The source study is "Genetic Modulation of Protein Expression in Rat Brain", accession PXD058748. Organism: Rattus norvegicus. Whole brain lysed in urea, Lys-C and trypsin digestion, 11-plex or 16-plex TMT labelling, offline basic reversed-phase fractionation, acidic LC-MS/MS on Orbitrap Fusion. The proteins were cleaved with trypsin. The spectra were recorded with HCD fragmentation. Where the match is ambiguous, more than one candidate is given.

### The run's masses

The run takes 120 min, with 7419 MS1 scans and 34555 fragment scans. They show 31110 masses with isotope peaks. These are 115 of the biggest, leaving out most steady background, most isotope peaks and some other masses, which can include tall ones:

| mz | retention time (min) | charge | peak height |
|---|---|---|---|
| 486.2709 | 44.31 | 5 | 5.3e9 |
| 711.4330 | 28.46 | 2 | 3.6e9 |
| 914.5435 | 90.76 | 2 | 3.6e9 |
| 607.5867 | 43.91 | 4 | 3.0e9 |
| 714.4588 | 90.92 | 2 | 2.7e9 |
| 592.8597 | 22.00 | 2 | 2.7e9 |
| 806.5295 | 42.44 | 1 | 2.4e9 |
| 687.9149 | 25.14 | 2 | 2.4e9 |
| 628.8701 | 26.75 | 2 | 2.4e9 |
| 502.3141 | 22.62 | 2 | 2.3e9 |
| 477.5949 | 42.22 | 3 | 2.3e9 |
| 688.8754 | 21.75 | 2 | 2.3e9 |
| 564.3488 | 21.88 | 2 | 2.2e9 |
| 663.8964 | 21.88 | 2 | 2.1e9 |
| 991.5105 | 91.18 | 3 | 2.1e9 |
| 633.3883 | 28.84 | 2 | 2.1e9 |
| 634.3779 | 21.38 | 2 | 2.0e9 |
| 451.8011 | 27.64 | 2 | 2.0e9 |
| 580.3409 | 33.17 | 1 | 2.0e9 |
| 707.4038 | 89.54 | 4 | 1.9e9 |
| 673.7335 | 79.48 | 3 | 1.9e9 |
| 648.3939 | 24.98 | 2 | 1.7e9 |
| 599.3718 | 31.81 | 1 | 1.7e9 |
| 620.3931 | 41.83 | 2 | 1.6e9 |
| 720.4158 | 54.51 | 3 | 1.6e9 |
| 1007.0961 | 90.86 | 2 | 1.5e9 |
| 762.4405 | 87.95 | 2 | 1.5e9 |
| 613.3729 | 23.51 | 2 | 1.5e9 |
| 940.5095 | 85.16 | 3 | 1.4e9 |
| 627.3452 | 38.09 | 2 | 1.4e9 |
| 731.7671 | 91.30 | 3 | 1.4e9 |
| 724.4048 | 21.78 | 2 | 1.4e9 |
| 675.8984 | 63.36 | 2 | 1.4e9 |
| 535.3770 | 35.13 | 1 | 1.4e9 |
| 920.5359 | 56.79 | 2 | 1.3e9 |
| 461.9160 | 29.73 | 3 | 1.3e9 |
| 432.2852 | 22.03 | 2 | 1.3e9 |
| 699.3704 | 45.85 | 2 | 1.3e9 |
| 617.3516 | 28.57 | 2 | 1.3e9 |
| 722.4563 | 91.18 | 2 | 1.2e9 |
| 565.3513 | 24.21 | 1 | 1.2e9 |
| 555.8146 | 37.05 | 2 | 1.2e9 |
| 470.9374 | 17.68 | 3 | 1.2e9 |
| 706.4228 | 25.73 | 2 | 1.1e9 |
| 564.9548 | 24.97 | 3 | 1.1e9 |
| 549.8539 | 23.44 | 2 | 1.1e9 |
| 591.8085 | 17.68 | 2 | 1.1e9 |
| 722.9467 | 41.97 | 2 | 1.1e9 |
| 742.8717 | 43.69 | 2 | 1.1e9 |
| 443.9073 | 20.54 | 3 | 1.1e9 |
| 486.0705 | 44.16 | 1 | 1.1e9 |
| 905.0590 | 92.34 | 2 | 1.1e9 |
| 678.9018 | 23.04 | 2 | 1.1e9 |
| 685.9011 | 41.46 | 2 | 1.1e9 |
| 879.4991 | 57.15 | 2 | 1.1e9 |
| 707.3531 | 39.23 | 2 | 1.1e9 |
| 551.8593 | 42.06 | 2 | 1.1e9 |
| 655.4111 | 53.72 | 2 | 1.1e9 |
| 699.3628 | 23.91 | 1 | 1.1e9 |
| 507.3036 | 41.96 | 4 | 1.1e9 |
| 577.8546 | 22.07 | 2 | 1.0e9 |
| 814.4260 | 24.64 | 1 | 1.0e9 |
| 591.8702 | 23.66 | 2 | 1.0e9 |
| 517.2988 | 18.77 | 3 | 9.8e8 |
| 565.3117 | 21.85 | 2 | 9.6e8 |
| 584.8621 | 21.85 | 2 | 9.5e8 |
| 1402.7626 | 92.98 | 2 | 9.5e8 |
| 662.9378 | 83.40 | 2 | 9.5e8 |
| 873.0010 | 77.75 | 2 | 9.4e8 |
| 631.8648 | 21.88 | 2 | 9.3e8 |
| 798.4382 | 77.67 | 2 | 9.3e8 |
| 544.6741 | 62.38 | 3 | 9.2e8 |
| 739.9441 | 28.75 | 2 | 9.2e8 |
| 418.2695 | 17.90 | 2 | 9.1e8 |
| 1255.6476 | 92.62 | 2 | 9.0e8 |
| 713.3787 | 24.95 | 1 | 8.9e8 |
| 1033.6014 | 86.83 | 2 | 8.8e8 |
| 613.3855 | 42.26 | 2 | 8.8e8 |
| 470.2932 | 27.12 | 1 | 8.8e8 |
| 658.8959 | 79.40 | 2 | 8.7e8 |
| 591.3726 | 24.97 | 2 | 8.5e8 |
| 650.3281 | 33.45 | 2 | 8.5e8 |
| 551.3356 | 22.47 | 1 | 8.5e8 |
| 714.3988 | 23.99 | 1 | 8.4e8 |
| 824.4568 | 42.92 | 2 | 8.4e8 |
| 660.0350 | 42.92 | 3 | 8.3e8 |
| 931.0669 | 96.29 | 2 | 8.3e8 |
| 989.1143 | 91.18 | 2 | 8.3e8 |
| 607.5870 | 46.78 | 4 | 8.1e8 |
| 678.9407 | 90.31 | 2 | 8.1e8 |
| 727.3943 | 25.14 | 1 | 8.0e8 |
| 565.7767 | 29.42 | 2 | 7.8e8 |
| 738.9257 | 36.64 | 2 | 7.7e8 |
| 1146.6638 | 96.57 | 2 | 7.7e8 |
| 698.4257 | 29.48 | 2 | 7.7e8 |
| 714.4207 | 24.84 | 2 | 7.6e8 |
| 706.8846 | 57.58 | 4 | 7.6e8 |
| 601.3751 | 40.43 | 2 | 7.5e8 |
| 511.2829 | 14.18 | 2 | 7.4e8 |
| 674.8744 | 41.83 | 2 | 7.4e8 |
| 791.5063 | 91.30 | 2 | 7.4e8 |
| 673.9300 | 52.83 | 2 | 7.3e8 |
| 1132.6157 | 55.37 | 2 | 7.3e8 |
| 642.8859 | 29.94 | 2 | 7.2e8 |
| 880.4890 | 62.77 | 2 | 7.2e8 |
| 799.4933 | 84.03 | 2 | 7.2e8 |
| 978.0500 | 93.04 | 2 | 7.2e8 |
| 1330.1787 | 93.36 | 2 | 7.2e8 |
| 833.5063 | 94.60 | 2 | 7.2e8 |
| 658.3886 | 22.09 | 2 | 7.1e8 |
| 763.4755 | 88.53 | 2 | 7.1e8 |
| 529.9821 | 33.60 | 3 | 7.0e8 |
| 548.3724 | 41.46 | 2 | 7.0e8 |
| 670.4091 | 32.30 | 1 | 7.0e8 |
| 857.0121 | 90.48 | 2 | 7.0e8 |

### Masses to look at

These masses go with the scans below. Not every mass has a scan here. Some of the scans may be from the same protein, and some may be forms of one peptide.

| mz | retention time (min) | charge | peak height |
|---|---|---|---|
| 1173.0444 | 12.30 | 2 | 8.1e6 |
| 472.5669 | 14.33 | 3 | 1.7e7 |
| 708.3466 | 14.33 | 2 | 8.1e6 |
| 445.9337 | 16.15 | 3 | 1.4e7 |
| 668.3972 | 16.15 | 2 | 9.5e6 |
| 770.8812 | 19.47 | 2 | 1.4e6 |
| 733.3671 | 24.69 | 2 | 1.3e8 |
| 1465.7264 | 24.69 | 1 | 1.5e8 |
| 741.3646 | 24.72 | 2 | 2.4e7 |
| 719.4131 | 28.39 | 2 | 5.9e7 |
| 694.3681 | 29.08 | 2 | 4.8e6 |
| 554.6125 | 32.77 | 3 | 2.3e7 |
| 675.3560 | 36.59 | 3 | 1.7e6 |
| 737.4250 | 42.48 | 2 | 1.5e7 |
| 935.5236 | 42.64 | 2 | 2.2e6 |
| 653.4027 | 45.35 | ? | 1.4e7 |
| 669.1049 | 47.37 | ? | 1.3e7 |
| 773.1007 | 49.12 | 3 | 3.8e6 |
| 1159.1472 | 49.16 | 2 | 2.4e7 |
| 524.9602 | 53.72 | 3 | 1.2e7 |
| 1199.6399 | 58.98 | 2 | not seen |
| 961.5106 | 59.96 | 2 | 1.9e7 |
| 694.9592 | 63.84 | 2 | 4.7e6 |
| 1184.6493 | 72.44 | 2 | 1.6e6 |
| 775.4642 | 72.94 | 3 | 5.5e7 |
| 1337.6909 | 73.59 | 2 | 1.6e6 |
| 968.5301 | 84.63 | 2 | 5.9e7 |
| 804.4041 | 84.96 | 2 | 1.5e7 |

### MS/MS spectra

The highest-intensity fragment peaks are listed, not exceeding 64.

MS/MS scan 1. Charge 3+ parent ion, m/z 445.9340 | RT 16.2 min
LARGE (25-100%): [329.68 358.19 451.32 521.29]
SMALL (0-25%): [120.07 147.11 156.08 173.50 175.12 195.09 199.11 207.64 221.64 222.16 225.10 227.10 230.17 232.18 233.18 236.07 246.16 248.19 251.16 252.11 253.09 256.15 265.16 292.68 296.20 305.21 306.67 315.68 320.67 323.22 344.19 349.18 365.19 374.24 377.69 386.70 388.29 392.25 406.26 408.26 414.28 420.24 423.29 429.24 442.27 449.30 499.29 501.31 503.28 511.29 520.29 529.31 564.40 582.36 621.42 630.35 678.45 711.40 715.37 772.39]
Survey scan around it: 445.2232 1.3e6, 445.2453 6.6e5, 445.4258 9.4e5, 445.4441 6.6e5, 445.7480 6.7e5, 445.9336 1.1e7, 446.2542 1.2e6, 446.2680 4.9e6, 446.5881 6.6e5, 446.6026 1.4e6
Potential peptides:
- (tmtpro)-TDHGGIK(tmtpro), probability 99%
Protein: Phosphatidylinositol 3,4,5-trisphosphate-dependent Rac exchanger 1 protein (Prex1, A0A8I6GLR6)
Assigned peaks: b2 (521.29) | y1 (451.32) | b3^2 (329.68) | b4^2 (358.19) | tag ion (305.21) | b5^2 (386.70) | y4 (678.45) | b3-H2O^2 (320.67) | y3 (621.42) | b1 (406.26) | int. DH-CO (225.10) | y2 (564.40) | int. HG (195.09) | int. DH (253.09) | int. HGG (252.11) | b4-H2O^2 (349.18) | a3 (630.35) | b5 (772.39) | y5^2 (408.26) | int. HGGI (365.19) | b2-H2O (503.28) | b5-H2O^2 (377.69) | b4 (715.37)

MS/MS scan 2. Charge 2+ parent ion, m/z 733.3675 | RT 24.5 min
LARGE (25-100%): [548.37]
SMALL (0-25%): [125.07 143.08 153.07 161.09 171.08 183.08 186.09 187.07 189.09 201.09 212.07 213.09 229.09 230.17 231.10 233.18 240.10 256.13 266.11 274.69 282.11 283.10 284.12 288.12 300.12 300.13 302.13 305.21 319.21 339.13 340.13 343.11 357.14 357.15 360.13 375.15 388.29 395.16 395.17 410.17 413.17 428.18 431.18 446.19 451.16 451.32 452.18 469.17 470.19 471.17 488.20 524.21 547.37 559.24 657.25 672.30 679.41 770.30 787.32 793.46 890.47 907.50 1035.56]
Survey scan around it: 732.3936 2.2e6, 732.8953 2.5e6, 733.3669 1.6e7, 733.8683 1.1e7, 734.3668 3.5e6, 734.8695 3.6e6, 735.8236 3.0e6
Potential peptides:
- (ac)-ASTEGANNMPK(tmtpro), probability 99%
Protein: Amino acid transporter (Slc1a2, Q8K5B5)
Assigned peaks: y2 (548.37) | b3-H2O (284.12) | y1 (451.32) | b5 (488.20) | b4-H2O (413.17) | y3 (679.41) | tag ion (305.21) | int. TEG (288.12) | b4 (431.18) | b5-H2O (470.19) | int. NN (229.09) | int. ST-H2O (171.08) | b3 (302.13) | int. STEG (375.15) | int. TE (231.10) | y5 (907.50) | y4 (793.46) | int. NNM (360.13) | b2-H2O (183.08) | int. TE-H2O (213.09) | b2 (201.09) | int. GANN (357.15) | b6 (559.24) | int. ST (189.09) | y5-NH3 (890.47) | int. EG (187.07) | int. AN (186.09) | b8-NH3 (770.30) | int. ST-CO (161.09) | b8 (787.32) | y7 (1035.56) | int. ANN (300.13)

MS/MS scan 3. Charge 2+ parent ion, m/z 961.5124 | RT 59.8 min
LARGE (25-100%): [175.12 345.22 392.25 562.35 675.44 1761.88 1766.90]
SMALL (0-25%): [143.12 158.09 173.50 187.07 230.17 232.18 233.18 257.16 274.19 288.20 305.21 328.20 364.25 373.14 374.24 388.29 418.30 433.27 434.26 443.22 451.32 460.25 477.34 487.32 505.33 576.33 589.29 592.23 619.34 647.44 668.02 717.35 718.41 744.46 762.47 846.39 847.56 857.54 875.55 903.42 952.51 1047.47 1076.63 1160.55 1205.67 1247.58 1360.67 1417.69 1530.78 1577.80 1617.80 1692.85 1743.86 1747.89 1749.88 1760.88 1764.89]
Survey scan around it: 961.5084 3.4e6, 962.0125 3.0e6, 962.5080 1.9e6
Potential peptides:
- (tmtpro)-SLGLSLSGGEQEDAVR, probability 99%
Protein: N-acetyl-D-glucosamine kinase (Nagk, P81799)
Assigned peaks: y3 (345.22) | b1 (392.25) | y1 (175.12) | b3 (562.35) | b4 (675.44) | y12 (1247.58) | y4 (460.25) | b2 (505.33) | tag ion (305.21) | y10 (1047.47) | y14 (1417.69) | y6 (717.35) | b5 (762.47) | b6 (875.55) | y11 (1160.55) | p-H2O^2 (952.51) | y15 (1530.78) | a4 (647.44) | a1 (364.25) | a2 (477.34) | y1-NH3 (158.09) | b6-H2O (857.54) | y2-NH3 (257.16) | b10 (1205.67) | b5-H2O (744.46) | b13 (1577.80) | y8 (903.42) | y3-NH3 (328.20) | y13 (1360.67) | y2 (274.19) | a6 (847.56) | y4-NH3 (443.22) | b15 (1747.89) | y5 (589.29) | b2-H2O (487.32) | b9 (1076.63) | int. QED (373.14) | int. GE (187.07) | y7 (846.39)

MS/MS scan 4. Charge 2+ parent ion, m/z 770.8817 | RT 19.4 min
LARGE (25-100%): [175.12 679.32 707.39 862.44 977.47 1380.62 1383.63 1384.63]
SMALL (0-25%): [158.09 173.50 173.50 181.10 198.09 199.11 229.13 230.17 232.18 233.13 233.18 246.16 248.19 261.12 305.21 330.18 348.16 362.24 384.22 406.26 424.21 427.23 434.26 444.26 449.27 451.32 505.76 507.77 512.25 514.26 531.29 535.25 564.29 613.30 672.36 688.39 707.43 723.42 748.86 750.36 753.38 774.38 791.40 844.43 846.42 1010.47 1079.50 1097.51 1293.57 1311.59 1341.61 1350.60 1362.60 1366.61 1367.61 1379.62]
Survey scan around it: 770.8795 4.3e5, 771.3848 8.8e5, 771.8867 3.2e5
Potential peptides:
- (tmtpro)-GSDDAPYSPTAR, probability 99%
Protein: Lysine-specific demethylase PHF2 (Phf2, A0A8I5ZVJ1)
Assigned peaks: y8 (862.44) | b4 (679.32) | y9 (977.47) | y1 (175.12) | b5 (750.36) | y4-NH3 (427.23) | y7 (791.40) | y4 (444.26) | y8-H2O (844.43) | tag ion (305.21) | b3 (564.29) | int. PYS (348.16) | int. PY-CO (233.13) | b8 (1097.51) | y5 (531.29) | b1 (362.24) | y5-NH3 (514.26) | y2-NH3 (229.13) | y7-NH3 (774.38) | b2 (449.27) | b8-H2O (1079.50) | y2 (246.16) | int. PY (261.12) | b7 (1010.47) | int. PT (199.11) | y1-NH3 (158.09) | y3-NH3 (330.18) | int. PT-H2O (181.10)

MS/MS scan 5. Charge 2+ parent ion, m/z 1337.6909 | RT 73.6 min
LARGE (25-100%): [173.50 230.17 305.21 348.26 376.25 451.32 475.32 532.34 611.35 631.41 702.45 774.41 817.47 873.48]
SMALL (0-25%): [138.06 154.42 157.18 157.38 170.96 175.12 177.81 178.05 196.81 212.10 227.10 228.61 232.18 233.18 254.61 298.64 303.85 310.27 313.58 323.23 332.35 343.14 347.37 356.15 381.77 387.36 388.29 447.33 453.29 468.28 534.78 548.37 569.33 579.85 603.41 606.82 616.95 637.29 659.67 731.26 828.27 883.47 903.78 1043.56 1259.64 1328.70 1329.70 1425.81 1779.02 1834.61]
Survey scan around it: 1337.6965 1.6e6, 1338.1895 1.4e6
Potential peptides:
- (tmtpro)-AVGVADPEESSPNMIVYC(cam)K(tmtpro), probability 99%
Protein: Regulator of G-protein signaling 6 (Rgs6, A0A8I6G3X7)
Assigned peaks: b6 (817.47) | b1 (376.25) | b2 (475.32) | b4 (631.41) | tag ion (305.21) | y2 (611.35) | y4 (873.48) | b3 (532.34) | y1 (451.32) | y3 (774.41) | b5 (702.45) | a1 (348.26) | a4 (603.41) | y8 13C (1329.70) | a2 (447.33) | y8 (1328.70) | int. PNM (343.14) | int. PN (212.10) | int. PE (227.10) | b10 (1259.64) | int. PEE (356.15) | b8 (1043.56)

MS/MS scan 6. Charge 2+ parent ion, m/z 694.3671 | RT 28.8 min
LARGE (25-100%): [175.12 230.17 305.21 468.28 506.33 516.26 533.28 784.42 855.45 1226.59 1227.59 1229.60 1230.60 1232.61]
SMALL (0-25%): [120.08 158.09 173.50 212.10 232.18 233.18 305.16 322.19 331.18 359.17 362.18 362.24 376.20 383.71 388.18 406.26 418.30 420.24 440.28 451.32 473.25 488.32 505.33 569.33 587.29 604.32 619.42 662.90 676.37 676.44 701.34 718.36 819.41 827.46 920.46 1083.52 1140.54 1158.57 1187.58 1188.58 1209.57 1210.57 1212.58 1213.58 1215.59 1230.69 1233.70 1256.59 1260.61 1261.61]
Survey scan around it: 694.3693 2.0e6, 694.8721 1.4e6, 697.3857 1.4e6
Potential peptides:
- (tmtpro)-YTTNAPGGFR, probability 99%
Protein: Synaptopodin (Synpo, Q9Z327)
Assigned peaks: y5-NH3 (516.26) | y5 (533.28) | y1 (175.12) | tag ion (305.21) | b4 (784.42) | b5 (855.45) | b1 (468.28) | y9 (920.46) | y6 (604.32) | a1 (440.28) | y8 (819.41) | int. PGG (212.10) | y1-NH3 (158.09) | y6-NH3 (587.29) | b2 (569.33) | y7-NH3 (701.34) | int. PGGF (359.17) | Imm-F (120.08) | y7 (718.36) | y3-NH3 (362.18) | y2-NH3 (305.16) | int. TTNA (388.18) | y2 (322.19) | a5 (827.46)

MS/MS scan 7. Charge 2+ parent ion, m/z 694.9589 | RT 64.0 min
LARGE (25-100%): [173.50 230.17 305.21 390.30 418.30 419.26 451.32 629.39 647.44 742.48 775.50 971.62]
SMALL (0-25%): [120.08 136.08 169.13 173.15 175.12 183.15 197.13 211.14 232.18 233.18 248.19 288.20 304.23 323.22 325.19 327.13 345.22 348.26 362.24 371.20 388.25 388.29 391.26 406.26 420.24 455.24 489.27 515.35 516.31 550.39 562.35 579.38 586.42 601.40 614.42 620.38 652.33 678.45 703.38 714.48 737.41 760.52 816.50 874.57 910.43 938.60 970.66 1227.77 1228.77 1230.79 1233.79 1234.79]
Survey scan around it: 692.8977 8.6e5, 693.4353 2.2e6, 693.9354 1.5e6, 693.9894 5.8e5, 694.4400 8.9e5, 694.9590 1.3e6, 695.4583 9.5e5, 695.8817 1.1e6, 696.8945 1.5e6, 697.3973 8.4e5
Potential peptides:
- (tmtpro)-IPVPVQK(tmtpro), probability 99%
Protein: Pre-mRNA-splicing factor 38B (Prpf38b, Q6AXY7)
Assigned peaks: b1 (418.30) | tag ion (305.21) | y4 (775.50) | y1 (451.32) | a1 (390.30) | y6 (971.62) | y2 (579.38) | b3 (614.42) | y2-NH3 (562.35) | b2 (515.35) | b6 (938.60) | int. PVQ (325.19) | a3 (586.42) | y3 (678.45) | y4^2 (388.25) | y5 (874.57)

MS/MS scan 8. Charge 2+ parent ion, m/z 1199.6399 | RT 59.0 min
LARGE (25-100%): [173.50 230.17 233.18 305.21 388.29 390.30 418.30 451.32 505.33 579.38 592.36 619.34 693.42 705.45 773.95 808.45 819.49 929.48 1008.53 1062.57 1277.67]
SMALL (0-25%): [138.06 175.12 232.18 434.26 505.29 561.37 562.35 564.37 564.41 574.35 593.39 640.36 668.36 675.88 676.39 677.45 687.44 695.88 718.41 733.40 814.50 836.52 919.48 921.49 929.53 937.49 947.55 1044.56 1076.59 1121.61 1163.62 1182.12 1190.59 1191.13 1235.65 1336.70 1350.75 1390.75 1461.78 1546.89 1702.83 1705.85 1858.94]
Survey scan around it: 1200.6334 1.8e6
Potential peptides:
- (tmtpro)-LSSLNQDTNLAEDNQK(tmtpro), probability 99%
Protein: Similar to thyroid hormone receptor interactor 11 (LOC314393, A6JEJ2)
Assigned peaks: y1 (451.32) | b1 (418.30) | y3 (693.42) | tag ion (305.21) | b3 (592.36) | b2 (505.33) | a1 (390.30) | b7 (1062.57) | y6 (1008.53) | b5 (819.49) | y4 (808.45) | b4 (705.45) | b9 (1277.67) | y2 (579.38) | y5 (937.49) | b6 (947.55) | p-NH3^2 (1191.13) | b10 (1390.75) | y7 (1121.61) | b3-H2O (574.35) | a4 (677.45) | y9 (1336.70) | a3 (564.37) | y2-NH3 (562.35) | b4-H2O (687.44) | b11 (1461.78) | y8 (1235.65) | y5-H2O (919.48) | y3-NH3 (676.39) | b8 (1163.62) | b13 (1705.85) | b6-H2O (929.53) | b7-H2O (1044.56) | y2-H2O (561.37)

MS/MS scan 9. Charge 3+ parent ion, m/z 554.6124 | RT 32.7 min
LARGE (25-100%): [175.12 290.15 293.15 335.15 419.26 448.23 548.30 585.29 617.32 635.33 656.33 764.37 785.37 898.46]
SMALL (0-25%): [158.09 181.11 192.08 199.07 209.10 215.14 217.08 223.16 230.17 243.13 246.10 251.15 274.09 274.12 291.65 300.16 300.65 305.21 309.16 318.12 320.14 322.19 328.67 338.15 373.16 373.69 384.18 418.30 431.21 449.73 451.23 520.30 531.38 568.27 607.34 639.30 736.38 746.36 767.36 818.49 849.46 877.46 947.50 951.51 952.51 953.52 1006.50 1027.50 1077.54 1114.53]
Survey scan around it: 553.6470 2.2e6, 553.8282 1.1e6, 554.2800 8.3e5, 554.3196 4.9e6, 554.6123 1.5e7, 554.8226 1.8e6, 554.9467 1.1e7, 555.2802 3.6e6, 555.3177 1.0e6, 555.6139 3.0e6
Potential peptides:
- (tmtpro)-NESELEAHLC(cam)R, probability 99%
Protein: Cytoskeleton-associated protein 5 (Ckap5, A0A8I6ALB1)
Assigned peaks: b4 (764.37) | y5 (656.33) | y1 (175.12) | b2 (548.30) | y4 (585.29) | y3 (448.23) | y6 (785.37) | y4^2 (293.15) | b1 (419.26) | b3 (635.33) | y2 (335.15) | y7 (898.46) | b3-H2O (617.32) | a4 (736.38) | b5 (877.46) | int. AH (209.10) | y5^2 (328.67) | int. HL (251.15) | int. EAH (338.15) | int. ES-H2O (199.07) | b6 (1006.50) | y2-NH3 (318.12) | b4-H2O (746.36) | a2 (520.30) | tag ion (305.21) | y4-NH3 (568.27) | y6-H2O (767.36) | int. AHL (322.19) | y8 (1027.50) | y9 (1114.53) | int. EL (243.13) | int. EL-CO (215.14) | y6-H2O^2 (384.18) | y1-NH3 (158.09) | b7 (1077.54) | a3 (607.34) | int. EAH-H2O (320.14) | y3-NH3 (431.21) | int. HL-CO (223.16) | y5-NH3 (639.30) | int. LEAH (451.23) | int. ES (217.08) | int. LC(cam) (274.12) | int. AH-CO (181.11) | y7^2 (449.73) | a5 (849.46)

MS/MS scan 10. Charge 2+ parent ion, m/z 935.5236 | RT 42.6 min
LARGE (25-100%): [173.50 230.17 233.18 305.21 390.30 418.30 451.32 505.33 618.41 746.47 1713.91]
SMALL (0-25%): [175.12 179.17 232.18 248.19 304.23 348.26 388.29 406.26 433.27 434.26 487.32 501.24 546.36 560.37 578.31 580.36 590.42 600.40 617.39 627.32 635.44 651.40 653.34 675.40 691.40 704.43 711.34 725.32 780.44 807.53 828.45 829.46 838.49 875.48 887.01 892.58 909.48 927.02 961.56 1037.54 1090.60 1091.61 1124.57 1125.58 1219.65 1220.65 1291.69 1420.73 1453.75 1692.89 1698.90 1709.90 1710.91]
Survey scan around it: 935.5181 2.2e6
Potential peptides:
- (tmtpro)-ISLQSQEEAEK(tmtpro), probability 99%
Protein: NHS-like 2 (Nhsl2, A0ABK0LAX7)
Assigned peaks: b1 (418.30) | y1 (451.32) | tag ion (305.21) | a1 (390.30) | b2 (505.33) | b3 (618.41) | b4 (746.47) | y3 (651.40) | y2 (580.36) | y4 (780.44) | y5 (909.48) | b8 (1219.65) | b3-H2O (600.40) | p-NH3^2 (927.02) | a3 (590.42) | b2-H2O (487.32) | y6 (1037.54) | b7 (1090.60) | b6 (961.56) | y7 (1124.57)

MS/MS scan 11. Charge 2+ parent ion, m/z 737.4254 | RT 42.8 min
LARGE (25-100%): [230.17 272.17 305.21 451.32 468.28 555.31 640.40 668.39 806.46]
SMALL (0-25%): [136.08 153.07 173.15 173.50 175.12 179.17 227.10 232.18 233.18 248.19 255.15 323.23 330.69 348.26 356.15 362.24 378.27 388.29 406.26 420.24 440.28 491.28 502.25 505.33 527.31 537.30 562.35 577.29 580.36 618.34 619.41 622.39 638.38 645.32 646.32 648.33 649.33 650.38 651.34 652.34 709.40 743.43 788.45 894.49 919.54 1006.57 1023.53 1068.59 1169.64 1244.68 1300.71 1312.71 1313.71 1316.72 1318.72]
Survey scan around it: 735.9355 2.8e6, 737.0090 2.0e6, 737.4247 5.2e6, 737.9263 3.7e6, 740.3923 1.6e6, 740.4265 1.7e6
Potential peptides:
- (tmtpro)-YSIPEEK(tmtpro), probability 98%
Protein: Calcium uptake protein 3, mitochondrial (Micu3, A0A8I6A2H6)
Assigned peaks: y4 (806.46) | b2 (555.31) | b3 (668.39) | b1 (468.28) | y1 (451.32) | tag ion (305.21) | a3 (640.40) | y2 (580.36) | a1 (440.28) | b3-H2O (650.38) | b2-H2O (537.30) | y6 (1006.57) | a2 (527.31) | b5 (894.49) | y5 (919.54) | b6 (1023.53) | int. PE (227.10) | y3 (709.40) | y4-H2O (788.45) | int. PEE (356.15) | y2-H2O (562.35) | Imm-Y (136.08)

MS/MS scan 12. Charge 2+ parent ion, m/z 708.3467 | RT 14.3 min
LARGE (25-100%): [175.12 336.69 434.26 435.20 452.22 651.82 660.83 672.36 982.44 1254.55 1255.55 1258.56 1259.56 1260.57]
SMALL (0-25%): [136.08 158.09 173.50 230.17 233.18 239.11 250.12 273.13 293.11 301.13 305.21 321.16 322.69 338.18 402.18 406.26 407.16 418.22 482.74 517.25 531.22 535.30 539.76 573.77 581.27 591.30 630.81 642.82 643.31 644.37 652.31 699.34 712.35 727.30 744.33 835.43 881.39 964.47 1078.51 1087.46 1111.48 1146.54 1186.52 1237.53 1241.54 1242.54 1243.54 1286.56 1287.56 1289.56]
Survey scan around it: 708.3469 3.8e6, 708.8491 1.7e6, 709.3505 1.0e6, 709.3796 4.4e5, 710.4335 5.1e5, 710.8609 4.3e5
Potential peptides:
- (tmtpro)-ETHYENYR, probability 99%
Protein: Septin-4 (Septin4, A0A096MJN4)
Assigned peaks: y1 (175.12) | y3 (452.22) | y7 (982.44) | b1 (434.26) | b3 (672.36) | y3-NH3 (435.20) | b2 (535.30) | b6^2 (539.76) | Imm-Y (136.08) | b5^2 (482.74) | y2 (338.18) | y6 (881.39) | y5 (744.33) | a3 (644.37) | b4^2 (418.22) | y4 (581.27) | y1-NH3 (158.09) | p-H2O^2 (699.34) | b5 (964.47) | a1 (406.26) | tag ion (305.21) | int. YEN (407.16) | int. THY (402.18) | int. THYE (531.22) | y2-NH3 (321.16) | b4 (835.43) | b6 (1078.51) | y5-NH3 (727.30)

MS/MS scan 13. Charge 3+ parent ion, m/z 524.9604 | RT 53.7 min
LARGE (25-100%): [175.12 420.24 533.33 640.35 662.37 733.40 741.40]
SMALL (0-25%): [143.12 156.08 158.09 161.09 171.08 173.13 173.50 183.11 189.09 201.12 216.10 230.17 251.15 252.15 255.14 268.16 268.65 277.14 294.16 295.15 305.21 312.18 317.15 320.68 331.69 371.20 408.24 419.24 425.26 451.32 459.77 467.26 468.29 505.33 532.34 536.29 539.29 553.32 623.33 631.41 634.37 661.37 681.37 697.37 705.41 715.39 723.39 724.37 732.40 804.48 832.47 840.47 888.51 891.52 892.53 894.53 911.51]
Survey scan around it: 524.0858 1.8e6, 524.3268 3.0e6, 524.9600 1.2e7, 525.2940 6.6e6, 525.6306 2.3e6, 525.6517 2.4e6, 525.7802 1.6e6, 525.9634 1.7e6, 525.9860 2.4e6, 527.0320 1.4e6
Potential peptides:
- (tmtpro)-DLEAVTSQLHR, probability 99%
Protein: Coiled-coil domain-containing protein 167 (Ccdc167, A0ABK0M027)
Assigned peaks: b3 (662.37) | y6 (741.40) | b4 (733.40) | b2 (533.33) | b1 (420.24) | y5 (640.35) | y1 (175.12) | y3 (425.26) | y2 (312.18) | y4 (553.32) | y7 (840.47) | y2-NH3 (295.15) | a4 (705.41) | a3 (634.37) | b5 (832.47) | y8 (911.51) | y6^2 (371.20) | a2 (505.33) | y6-NH3 (724.37) | y4-NH3 (536.29) | y5^2 (320.68) | y5-NH3 (623.33) | int. VT (201.12) | tag ion (305.21) | y4-NH3^2 (268.65) | int. SQ (216.10) | y6-H2O (723.39) | y3-NH3 (408.24) | int. LH (251.15) | y1-NH3 (158.09) | int. TS-CO (161.09) | int. TS-H2O (171.08) | int. TS (189.09) | int. VT-CO (173.13) | int. TSQ (317.15) | b4-H2O (715.39) | a5 (804.48) | int. VT-H2O (183.11)

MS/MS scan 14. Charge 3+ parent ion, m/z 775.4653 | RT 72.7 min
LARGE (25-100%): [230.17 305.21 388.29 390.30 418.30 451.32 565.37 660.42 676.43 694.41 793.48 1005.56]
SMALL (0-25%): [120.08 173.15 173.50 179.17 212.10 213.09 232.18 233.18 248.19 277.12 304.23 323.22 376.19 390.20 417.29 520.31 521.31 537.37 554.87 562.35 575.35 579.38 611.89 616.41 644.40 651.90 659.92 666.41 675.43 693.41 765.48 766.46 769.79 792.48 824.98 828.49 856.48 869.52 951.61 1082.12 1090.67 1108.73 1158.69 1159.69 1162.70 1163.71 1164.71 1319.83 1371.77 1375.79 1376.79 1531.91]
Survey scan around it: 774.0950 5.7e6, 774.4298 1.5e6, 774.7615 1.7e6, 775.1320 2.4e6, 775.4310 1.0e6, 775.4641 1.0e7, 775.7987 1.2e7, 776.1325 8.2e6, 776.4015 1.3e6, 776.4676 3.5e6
Potential peptides:
- (tmtpro)-LFEVPDPNK(tmtpro)PQK(tmtpro), probability 99%
Protein: IQ motif and SEC7 domain-containing protein 1 (Iqsec1, A0A0G2JUG7)
Assigned peaks: y3 (676.43) | b3 (694.41) | y6^2 (660.42) | b1 (418.30) | b4 (793.48) | tag ion (305.21) | b6 (1005.56) | y1 (451.32) | b2 (565.37) | a1 (390.30) | int. PNK(tmtpro) (644.40) | a4 (765.48) | int. PDPNK(tmtpro) (856.48) | y8^2 (766.46) | a3 (666.41) | y6 (1319.83) | y4^2 (554.87) | int. FE (277.12) | y8 (1531.91) | y2 (579.38) | a2 (537.37) | y6-NH3^2 (651.90) | int. PNK(tmtpro)PQ (869.52) | int. PD (213.09) | b9^2 (824.98) | Imm-F (120.08) | int. PN (212.10) | y5^2 (611.89) | y4 (1108.73) | int. FEV (376.19) | p-NH3^3 (769.79) | y2-NH3 (562.35)

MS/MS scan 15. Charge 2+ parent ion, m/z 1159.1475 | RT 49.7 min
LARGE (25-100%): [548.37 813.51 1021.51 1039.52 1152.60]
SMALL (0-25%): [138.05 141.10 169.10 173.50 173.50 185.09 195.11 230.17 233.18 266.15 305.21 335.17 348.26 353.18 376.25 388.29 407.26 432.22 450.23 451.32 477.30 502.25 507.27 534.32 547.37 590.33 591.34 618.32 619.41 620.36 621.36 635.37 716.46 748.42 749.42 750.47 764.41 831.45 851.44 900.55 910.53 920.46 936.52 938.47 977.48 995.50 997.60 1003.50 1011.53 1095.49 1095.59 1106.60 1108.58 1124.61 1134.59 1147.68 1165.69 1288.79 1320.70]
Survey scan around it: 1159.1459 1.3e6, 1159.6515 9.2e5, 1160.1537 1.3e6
Potential peptides:
- (tmtpro)-ATGTESSTIPAPSPPAPK(tmtpro), probability 99%
Protein: CRACD like (Cracdl, A0A8I6AQQ3)
Assigned peaks: y2 (548.37) | y5 (813.51) | b8 (1039.52) | b8-H2O (1021.51) | b9 (1152.60) | b9-H2O (1134.59) | y7 (997.60) | y4 (716.46) | y9 (1165.69) | y3 (619.41) | b1 (376.25) | b5 (764.41) | y1 (451.32) | tag ion (305.21) | b6 (851.44) | b7 (938.47) | int. PAP (266.15) | a9 (1124.61) | b2 (477.30) | b4 (635.37) | int. PAPS (353.18) | a1 (348.26) | a8 (1011.53) | b7-H2O (920.46) | int. PAPSP (450.23) | int. PA (169.10) | b11 (1320.70) | y6 (900.55) | b3 (534.32) | int. PP (195.11) | y9-H2O (1147.68) | int. PA-CO (141.10) | int. PS (185.09)

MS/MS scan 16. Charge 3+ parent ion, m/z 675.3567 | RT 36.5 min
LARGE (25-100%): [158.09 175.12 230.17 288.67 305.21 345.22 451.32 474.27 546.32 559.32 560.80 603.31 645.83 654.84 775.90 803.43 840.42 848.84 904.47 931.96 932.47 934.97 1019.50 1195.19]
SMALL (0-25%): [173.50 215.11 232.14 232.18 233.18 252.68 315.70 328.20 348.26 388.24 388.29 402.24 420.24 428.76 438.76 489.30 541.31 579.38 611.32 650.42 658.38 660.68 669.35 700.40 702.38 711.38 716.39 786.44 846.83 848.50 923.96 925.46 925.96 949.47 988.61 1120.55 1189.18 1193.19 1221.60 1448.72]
Potential peptides:
- (tmtpro)-RDVQTTDTSIEELGR, probability 95%
Protein: Stomatin-like protein 2, mitochondrial (Stoml2, Q4FZT0)
Assigned peaks: b7^2 (560.80) | y8 (904.47) | y1 (175.12) | y3 (345.22) | b9^2 (654.84) | b2^2 (288.67) | y4 (474.27) | tag ion (305.21) | b11^2 (775.90) | y7 (803.43) | y5 (603.31) | b9-H2O^2 (645.83) | y1-NH3 (158.09) | b2-NH3 (559.32) | b12^2 (840.42) | y9 (1019.50) | b3-NH3 (658.38) | b8^2 (611.32) | y2 (232.14) | y2-NH3 (215.11) | y11 (1221.60) | y10 (1120.55) | y6 (716.39) | p-H2O^3 (669.35) | b4-NH3 (786.44) | b4^2 (402.24) | y3-NH3 (328.20) | b10^2 (711.38) | y13 (1448.72) | b10-H2O^2 (702.38)

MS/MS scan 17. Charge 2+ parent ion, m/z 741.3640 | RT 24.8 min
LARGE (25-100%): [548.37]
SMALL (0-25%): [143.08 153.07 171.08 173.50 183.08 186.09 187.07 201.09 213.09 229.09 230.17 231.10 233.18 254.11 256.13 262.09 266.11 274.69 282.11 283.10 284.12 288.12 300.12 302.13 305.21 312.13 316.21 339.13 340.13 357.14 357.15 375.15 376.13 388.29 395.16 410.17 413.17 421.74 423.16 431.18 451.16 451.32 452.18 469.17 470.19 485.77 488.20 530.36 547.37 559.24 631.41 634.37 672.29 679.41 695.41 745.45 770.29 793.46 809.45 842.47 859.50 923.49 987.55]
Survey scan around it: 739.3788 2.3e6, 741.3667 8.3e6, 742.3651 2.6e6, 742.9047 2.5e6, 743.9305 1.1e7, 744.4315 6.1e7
Against scan 2, this peptide measures about 15.99 Da heavier. Recurring here: that scan's b2, b3, b4, b5, b6, y1 and y2. Shifted by that mass: scan 2's y3 to 695.41, y4 to 809.45, y5 to 923.49.
Potential peptides:
- (ac)-ASTEGANNM(ox)PK(tmtpro), probability 99%
Protein: Amino acid transporter (Slc1a2, Q8K5B5)
Assigned peaks: y2 (548.37) | b3-H2O (284.12) | y1 (451.32) | b4-H2O (413.17) | b5 (488.20) | tag ion (305.21) | b5-H2O (470.19) | b4 (431.18) | y3-CH4SO (631.41) | int. TEG (288.12) | b3 (302.13) | y5-CH4SO (859.50) | int. NN (229.09) | int. STEG (375.15) | y3 (695.41) | y4-CH4SO (745.45) | b6 (559.24) | y4 (809.45) | int. TE-H2O (213.09) | int. TE (231.10) | b2-H2O (183.08) | b2 (201.09) | b8-NH3 (770.29) | y7-CH4SO (987.55) | int. GANN (357.15) | int. EG (187.07) | y5 (923.49) | int. AN (186.09) | int. NNM(ox) (376.13) | int. NM(ox) (262.09) | y2-H2O (530.36)

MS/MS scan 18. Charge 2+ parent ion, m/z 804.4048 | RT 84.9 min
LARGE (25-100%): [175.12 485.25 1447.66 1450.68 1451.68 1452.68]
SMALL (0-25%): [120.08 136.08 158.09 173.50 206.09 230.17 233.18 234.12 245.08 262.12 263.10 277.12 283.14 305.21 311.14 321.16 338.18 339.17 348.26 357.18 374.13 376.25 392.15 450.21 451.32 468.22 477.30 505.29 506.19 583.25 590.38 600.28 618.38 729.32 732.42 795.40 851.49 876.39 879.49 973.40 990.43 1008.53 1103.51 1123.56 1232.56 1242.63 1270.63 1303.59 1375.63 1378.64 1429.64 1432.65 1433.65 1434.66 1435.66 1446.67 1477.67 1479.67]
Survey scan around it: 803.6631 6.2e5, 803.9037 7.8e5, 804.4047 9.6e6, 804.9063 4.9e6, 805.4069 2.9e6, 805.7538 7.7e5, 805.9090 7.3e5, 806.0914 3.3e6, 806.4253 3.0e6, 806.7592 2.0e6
Potential peptides:
- (tmtpro)-AELNFEDFYR, probability 99%
Protein: Calcium uptake protein 3, mitochondrial (Micu3, A0A8I6A2H6)
Assigned peaks: y3 (485.25) | y1 (175.12) | b2 (505.29) | y4 (600.28) | b4 (732.42) | Imm-F (120.08) | b7 (1123.56) | b1 (376.25) | y8 (1103.51) | y2-NH3 (321.16) | b3 (618.38) | Imm-Y (136.08) | y2 (338.18) | y1-NH3 (158.09) | a1 (348.26) | tag ion (305.21) | int. FED (392.15) | int. FY-CO (283.14) | y7-NH3 (973.40) | b5 (879.49) | y3-NH3 (468.22) | y6 (876.39) | y9 (1232.56) | y4-NH3 (583.25) | y7 (990.43) | y5 (729.32) | int. NFED (506.19) | a2 (477.30) | int. NF-CO (234.12) | int. FY (311.14) | int. ELN-H2O (339.17) | a3 (590.38) | b6 (1008.53) | int. FE (277.12) | int. ELN (357.18) | int. NF (262.12) | p-H2O^2 (795.40) | int. DF (263.10) | b8 (1270.63) | int. FED-H2O (374.13) | a5 (851.49) | int. ED (245.08) | a8 (1242.63)

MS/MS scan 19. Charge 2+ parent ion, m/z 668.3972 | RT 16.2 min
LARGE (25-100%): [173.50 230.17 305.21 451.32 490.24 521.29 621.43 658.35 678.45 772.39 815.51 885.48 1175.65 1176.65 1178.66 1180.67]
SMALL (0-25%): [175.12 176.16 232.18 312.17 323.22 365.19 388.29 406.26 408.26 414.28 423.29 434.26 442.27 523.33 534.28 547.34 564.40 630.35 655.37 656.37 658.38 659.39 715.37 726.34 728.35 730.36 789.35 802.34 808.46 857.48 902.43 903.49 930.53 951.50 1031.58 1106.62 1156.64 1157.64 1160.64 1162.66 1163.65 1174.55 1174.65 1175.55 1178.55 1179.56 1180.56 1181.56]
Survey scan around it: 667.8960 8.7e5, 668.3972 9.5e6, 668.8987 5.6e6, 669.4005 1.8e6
The same neutral mass as scan 1, at another charge and at about the same time. Recurring here: scan 1's b2, b4, b5, y1, y2, y3, y4 and y5^2.
Potential peptides:
- (tmtpro)-TDHGGIK(tmtpro), probability 99%
Protein: Phosphatidylinositol 3,4,5-trisphosphate-dependent Rac exchanger 1 protein (Prex1, A0A8I6GLR6)
Assigned peaks: b2 (521.29) | y1 (451.32) | y5 (815.51) | y4 (678.45) | b3 (658.35) | b5 (772.39) | b6 (885.48) | y3 (621.43) | tag ion (305.21) | b4 (715.37) | a6 (857.48) | a3 (630.35) | b1 (406.26) | p-H2O^2 (659.39) | y6 (930.53) | y2 (564.40) | int. HGGI (365.19) | y5^2 (408.26)

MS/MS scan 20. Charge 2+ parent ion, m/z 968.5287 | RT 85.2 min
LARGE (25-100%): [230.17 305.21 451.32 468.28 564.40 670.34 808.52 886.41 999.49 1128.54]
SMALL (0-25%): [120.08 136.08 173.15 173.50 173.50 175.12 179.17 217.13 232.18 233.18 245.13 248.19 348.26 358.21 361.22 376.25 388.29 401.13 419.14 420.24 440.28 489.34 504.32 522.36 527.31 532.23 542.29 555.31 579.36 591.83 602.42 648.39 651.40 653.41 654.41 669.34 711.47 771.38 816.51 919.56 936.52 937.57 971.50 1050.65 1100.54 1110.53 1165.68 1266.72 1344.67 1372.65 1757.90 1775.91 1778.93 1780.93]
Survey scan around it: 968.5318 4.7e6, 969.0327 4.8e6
Potential peptides:
- (tmtpro)-YSDTDIEPFLK(tmtpro), probability 99%
Protein: Cytoskeleton-associated protein 5 (Ckap5, A0A8I6ALB1)
Assigned peaks: y4 (808.52) | y1 (451.32) | b5 (886.41) | b7 (1128.54) | b3 (670.34) | b1 (468.28) | tag ion (305.21) | y2 (564.40) | b6 (999.49) | a1 (440.28) | y5 (937.57) | y6 (1050.65) | y5-H2O (919.56) | b4 (771.38) | b9 (1372.65) | b2 (555.31) | y3 (711.47) | int. PF (245.13) | a7 (1100.54) | int. PF-CO (217.13) | a6 (971.50) | int. SDTD (419.14) | y8 (1266.72) | Imm-Y (136.08) | int. PFL (358.21) | Imm-F (120.08) | a9 (1344.67) | b7-H2O (1110.53) | y7 (1165.68) | a2 (527.31)

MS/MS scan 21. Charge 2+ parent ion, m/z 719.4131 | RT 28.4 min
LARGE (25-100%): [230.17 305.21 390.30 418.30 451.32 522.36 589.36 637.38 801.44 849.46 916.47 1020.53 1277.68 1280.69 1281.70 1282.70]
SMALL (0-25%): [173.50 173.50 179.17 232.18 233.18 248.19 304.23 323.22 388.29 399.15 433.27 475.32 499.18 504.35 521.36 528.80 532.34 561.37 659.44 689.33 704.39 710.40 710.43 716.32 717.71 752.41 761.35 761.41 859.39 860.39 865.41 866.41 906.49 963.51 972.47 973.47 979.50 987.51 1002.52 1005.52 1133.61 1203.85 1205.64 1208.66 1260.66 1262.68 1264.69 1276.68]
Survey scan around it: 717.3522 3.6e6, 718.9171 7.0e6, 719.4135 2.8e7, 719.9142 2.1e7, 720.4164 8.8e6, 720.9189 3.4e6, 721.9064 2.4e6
Potential peptides:
- (tmtpro)-LGGGPDDAK(tmtpro), probability 99%
Protein: non-specific serine/threonine protein kinase (Akt3, A0ABK0M2G0)
Assigned peaks: y2 (522.36) | b1 (418.30) | b7 (916.47) | tag ion (305.21) | y8 (1020.53) | a1 (390.30) | y3 (637.38) | y1 (451.32) | b6 (801.44) | b4 (589.36) | y5 (849.46) | b3 (532.34) | b2 (475.32) | y7 (963.51) | b8 (987.51) | y6 (906.49) | a4 (561.37) | a3 (504.35) | int. PDDA (399.15) | y4 (752.41) | y8-H2O (1002.52) | p-H2O^2 (710.40)

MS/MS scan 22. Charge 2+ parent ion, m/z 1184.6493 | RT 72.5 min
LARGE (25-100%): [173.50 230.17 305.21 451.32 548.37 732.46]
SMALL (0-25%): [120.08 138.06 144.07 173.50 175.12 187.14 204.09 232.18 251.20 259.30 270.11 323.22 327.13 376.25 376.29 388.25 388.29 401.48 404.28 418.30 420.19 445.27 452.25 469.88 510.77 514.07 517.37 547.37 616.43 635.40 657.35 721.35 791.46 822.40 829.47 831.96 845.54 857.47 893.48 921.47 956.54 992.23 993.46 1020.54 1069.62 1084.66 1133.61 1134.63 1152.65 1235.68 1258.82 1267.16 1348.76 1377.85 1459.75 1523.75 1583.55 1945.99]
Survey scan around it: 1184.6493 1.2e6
Potential peptides:
- (tmtpro)-M(ox)GPDTVVITSSDLPSPK(tmtpro), probability 99%
Protein: Pyridoxal kinase (Pdxk, O35331)
Assigned peaks: y2 (548.37) | y4 (732.46) | y1 (451.32) | tag ion (305.21) | b7-CH4SO (956.54) | b4-CH4SO (657.35) | b6 (921.47) | b7 (1020.54) | p-CH4SO^2 (1152.65) | y5 (845.54) | b1 (452.25) | b6-CH4SO (857.47) | b4 (721.35) | y8 (1134.63) | b2-CH4SO (445.27) | y3 (635.40) | b5 (822.40) | b12-CH4SO (1459.75) | b8 (1133.61) | b8-CH4SO (1069.62) | y10 (1348.76) | b12 (1523.75) | y9 (1235.68) | int. GPD (270.11) | a6 (893.48)

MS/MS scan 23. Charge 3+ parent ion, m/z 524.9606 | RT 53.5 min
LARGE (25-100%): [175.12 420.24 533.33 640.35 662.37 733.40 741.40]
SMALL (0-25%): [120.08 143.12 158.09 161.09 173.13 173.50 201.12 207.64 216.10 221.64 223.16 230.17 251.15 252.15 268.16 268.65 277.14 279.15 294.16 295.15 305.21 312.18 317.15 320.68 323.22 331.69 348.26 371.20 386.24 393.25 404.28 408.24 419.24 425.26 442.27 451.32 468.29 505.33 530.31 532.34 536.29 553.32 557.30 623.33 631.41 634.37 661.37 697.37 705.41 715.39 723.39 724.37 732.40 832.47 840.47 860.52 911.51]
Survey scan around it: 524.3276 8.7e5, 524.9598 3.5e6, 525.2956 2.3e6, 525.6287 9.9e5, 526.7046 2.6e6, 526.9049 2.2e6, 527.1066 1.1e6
The same precursor as scan 13 and at about the same time. Recurring here: that scan's y3, y4, y5, y5^2, y6, y6^2, y7 and y8.
Potential peptides:
- (tmtpro)-DLEAVTSQLHR, probability 99%
Protein: Coiled-coil domain-containing protein 167 (Ccdc167, A0ABK0M027)
Assigned peaks: b3 (662.37) | b4 (733.40) | y6 (741.40) | b1 (420.24) | b2 (533.33) | y5 (640.35) | y1 (175.12) | y3 (425.26) | y2 (312.18) | y4 (553.32) | y7 (840.47) | y2-NH3 (295.15) | a3 (634.37) | b5 (832.47) | a4 (705.41) | y8 (911.51) | y5^2 (320.68) | a2 (505.33) | y4-NH3 (536.29) | tag ion (305.21) | y6^2 (371.20) | y6-NH3 (724.37) | int. LH (251.15) | y5-NH3 (623.33) | y1-NH3 (158.09) | y3-NH3 (408.24) | int. VT (201.12) | y6-H2O (723.39) | int. SQ (216.10) | y4-NH3^2 (268.65) | int. VT-CO (173.13) | b4-H2O (715.39) | int. LH-CO (223.16) | int. TSQ (317.15)

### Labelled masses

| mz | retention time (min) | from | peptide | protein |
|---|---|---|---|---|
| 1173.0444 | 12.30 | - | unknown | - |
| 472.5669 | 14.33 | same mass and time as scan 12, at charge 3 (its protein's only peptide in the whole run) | (tmtpro)-ETHYENYR | Septin4 (rests on one peptide) |
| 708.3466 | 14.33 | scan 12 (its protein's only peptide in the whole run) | (tmtpro)-ETHYENYR | Septin4 (rests on one peptide) |
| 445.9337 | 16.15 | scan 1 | (tmtpro)-TDHGGIK(tmtpro) | Prex1 |
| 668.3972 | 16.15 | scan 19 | (tmtpro)-TDHGGIK(tmtpro) | Prex1 |
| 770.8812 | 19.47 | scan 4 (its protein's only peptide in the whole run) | (tmtpro)-GSDDAPYSPTAR | Phf2 (rests on one peptide) |
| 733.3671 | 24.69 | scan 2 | (ac)-ASTEGANNMPK(tmtpro) | Slc1a2 |
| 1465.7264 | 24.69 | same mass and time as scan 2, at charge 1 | (ac)-ASTEGANNMPK(tmtpro) | Slc1a2 |
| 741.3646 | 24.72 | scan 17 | (ac)-ASTEGANNM(ox)PK(tmtpro) | Slc1a2 |
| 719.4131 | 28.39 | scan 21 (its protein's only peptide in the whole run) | (tmtpro)-LGGGPDDAK(tmtpro) | Akt3 (rests on one peptide) |
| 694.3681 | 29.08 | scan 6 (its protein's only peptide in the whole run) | (tmtpro)-YTTNAPGGFR | Synpo (rests on one peptide) |
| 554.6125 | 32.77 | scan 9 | (tmtpro)-NESELEAHLC(cam)R | Ckap5 |
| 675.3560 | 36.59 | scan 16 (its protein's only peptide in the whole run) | (tmtpro)-RDVQTTDTSIEELGR | Stoml2 (rests on one peptide) |
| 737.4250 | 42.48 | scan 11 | (tmtpro)-YSIPEEK(tmtpro) | Micu3 |
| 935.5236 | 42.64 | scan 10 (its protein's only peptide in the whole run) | (tmtpro)-ISLQSQEEAEK(tmtpro) | Nhsl2 (rests on one peptide) |
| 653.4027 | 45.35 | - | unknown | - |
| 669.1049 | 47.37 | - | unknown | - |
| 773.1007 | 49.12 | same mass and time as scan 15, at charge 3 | (tmtpro)-ATGTESSTIPAPSPPAPK(tmtpro) | Cracdl |
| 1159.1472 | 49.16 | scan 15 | (tmtpro)-ATGTESSTIPAPSPPAPK(tmtpro) | Cracdl |
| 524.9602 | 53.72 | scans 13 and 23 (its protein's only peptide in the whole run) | (tmtpro)-DLEAVTSQLHR | Ccdc167 (rests on one peptide) |
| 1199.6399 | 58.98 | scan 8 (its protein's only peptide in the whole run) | (tmtpro)-LSSLNQDTNLAEDNQK(tmtpro) | Similar to thyroid hormone receptor interactor 11 (A6JEJ2) (rests on one peptide) |
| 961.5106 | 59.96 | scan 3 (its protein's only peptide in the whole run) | (tmtpro)-SLGLSLSGGEQEDAVR | Nagk (rests on one peptide) |
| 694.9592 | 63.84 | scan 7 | (tmtpro)-IPVPVQK(tmtpro) | Prpf38b |
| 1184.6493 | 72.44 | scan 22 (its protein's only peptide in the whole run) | (tmtpro)-M(ox)GPDTVVITSSDLPSPK(tmtpro) | Pdxk (rests on one peptide) |
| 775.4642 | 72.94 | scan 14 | (tmtpro)-LFEVPDPNK(tmtpro)PQK(tmtpro) | Iqsec1 |
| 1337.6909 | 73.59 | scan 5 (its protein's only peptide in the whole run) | (tmtpro)-AVGVADPEESSPNMIVYC(cam)K(tmtpro) | Rgs6 (rests on one peptide) |
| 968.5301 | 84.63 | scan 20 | (tmtpro)-YSDTDIEPFLK(tmtpro) | Ckap5 |
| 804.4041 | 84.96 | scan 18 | (tmtpro)-AELNFEDFYR | Micu3 |

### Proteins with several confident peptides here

- Scans 9 and 20: 2 peptides of Cytoskeleton-associated protein 5 (Ckap5, A0A8I6ALB1). These scans cover residues 1794-1804 and 1868-1878 of its 2040 residues.
- Scans 11 and 18: 2 peptides of Calcium uptake protein 3, mitochondrial (Micu3, A0A8I6A2H6). These scans cover residues 346-355 and 406-412 of its 523 residues.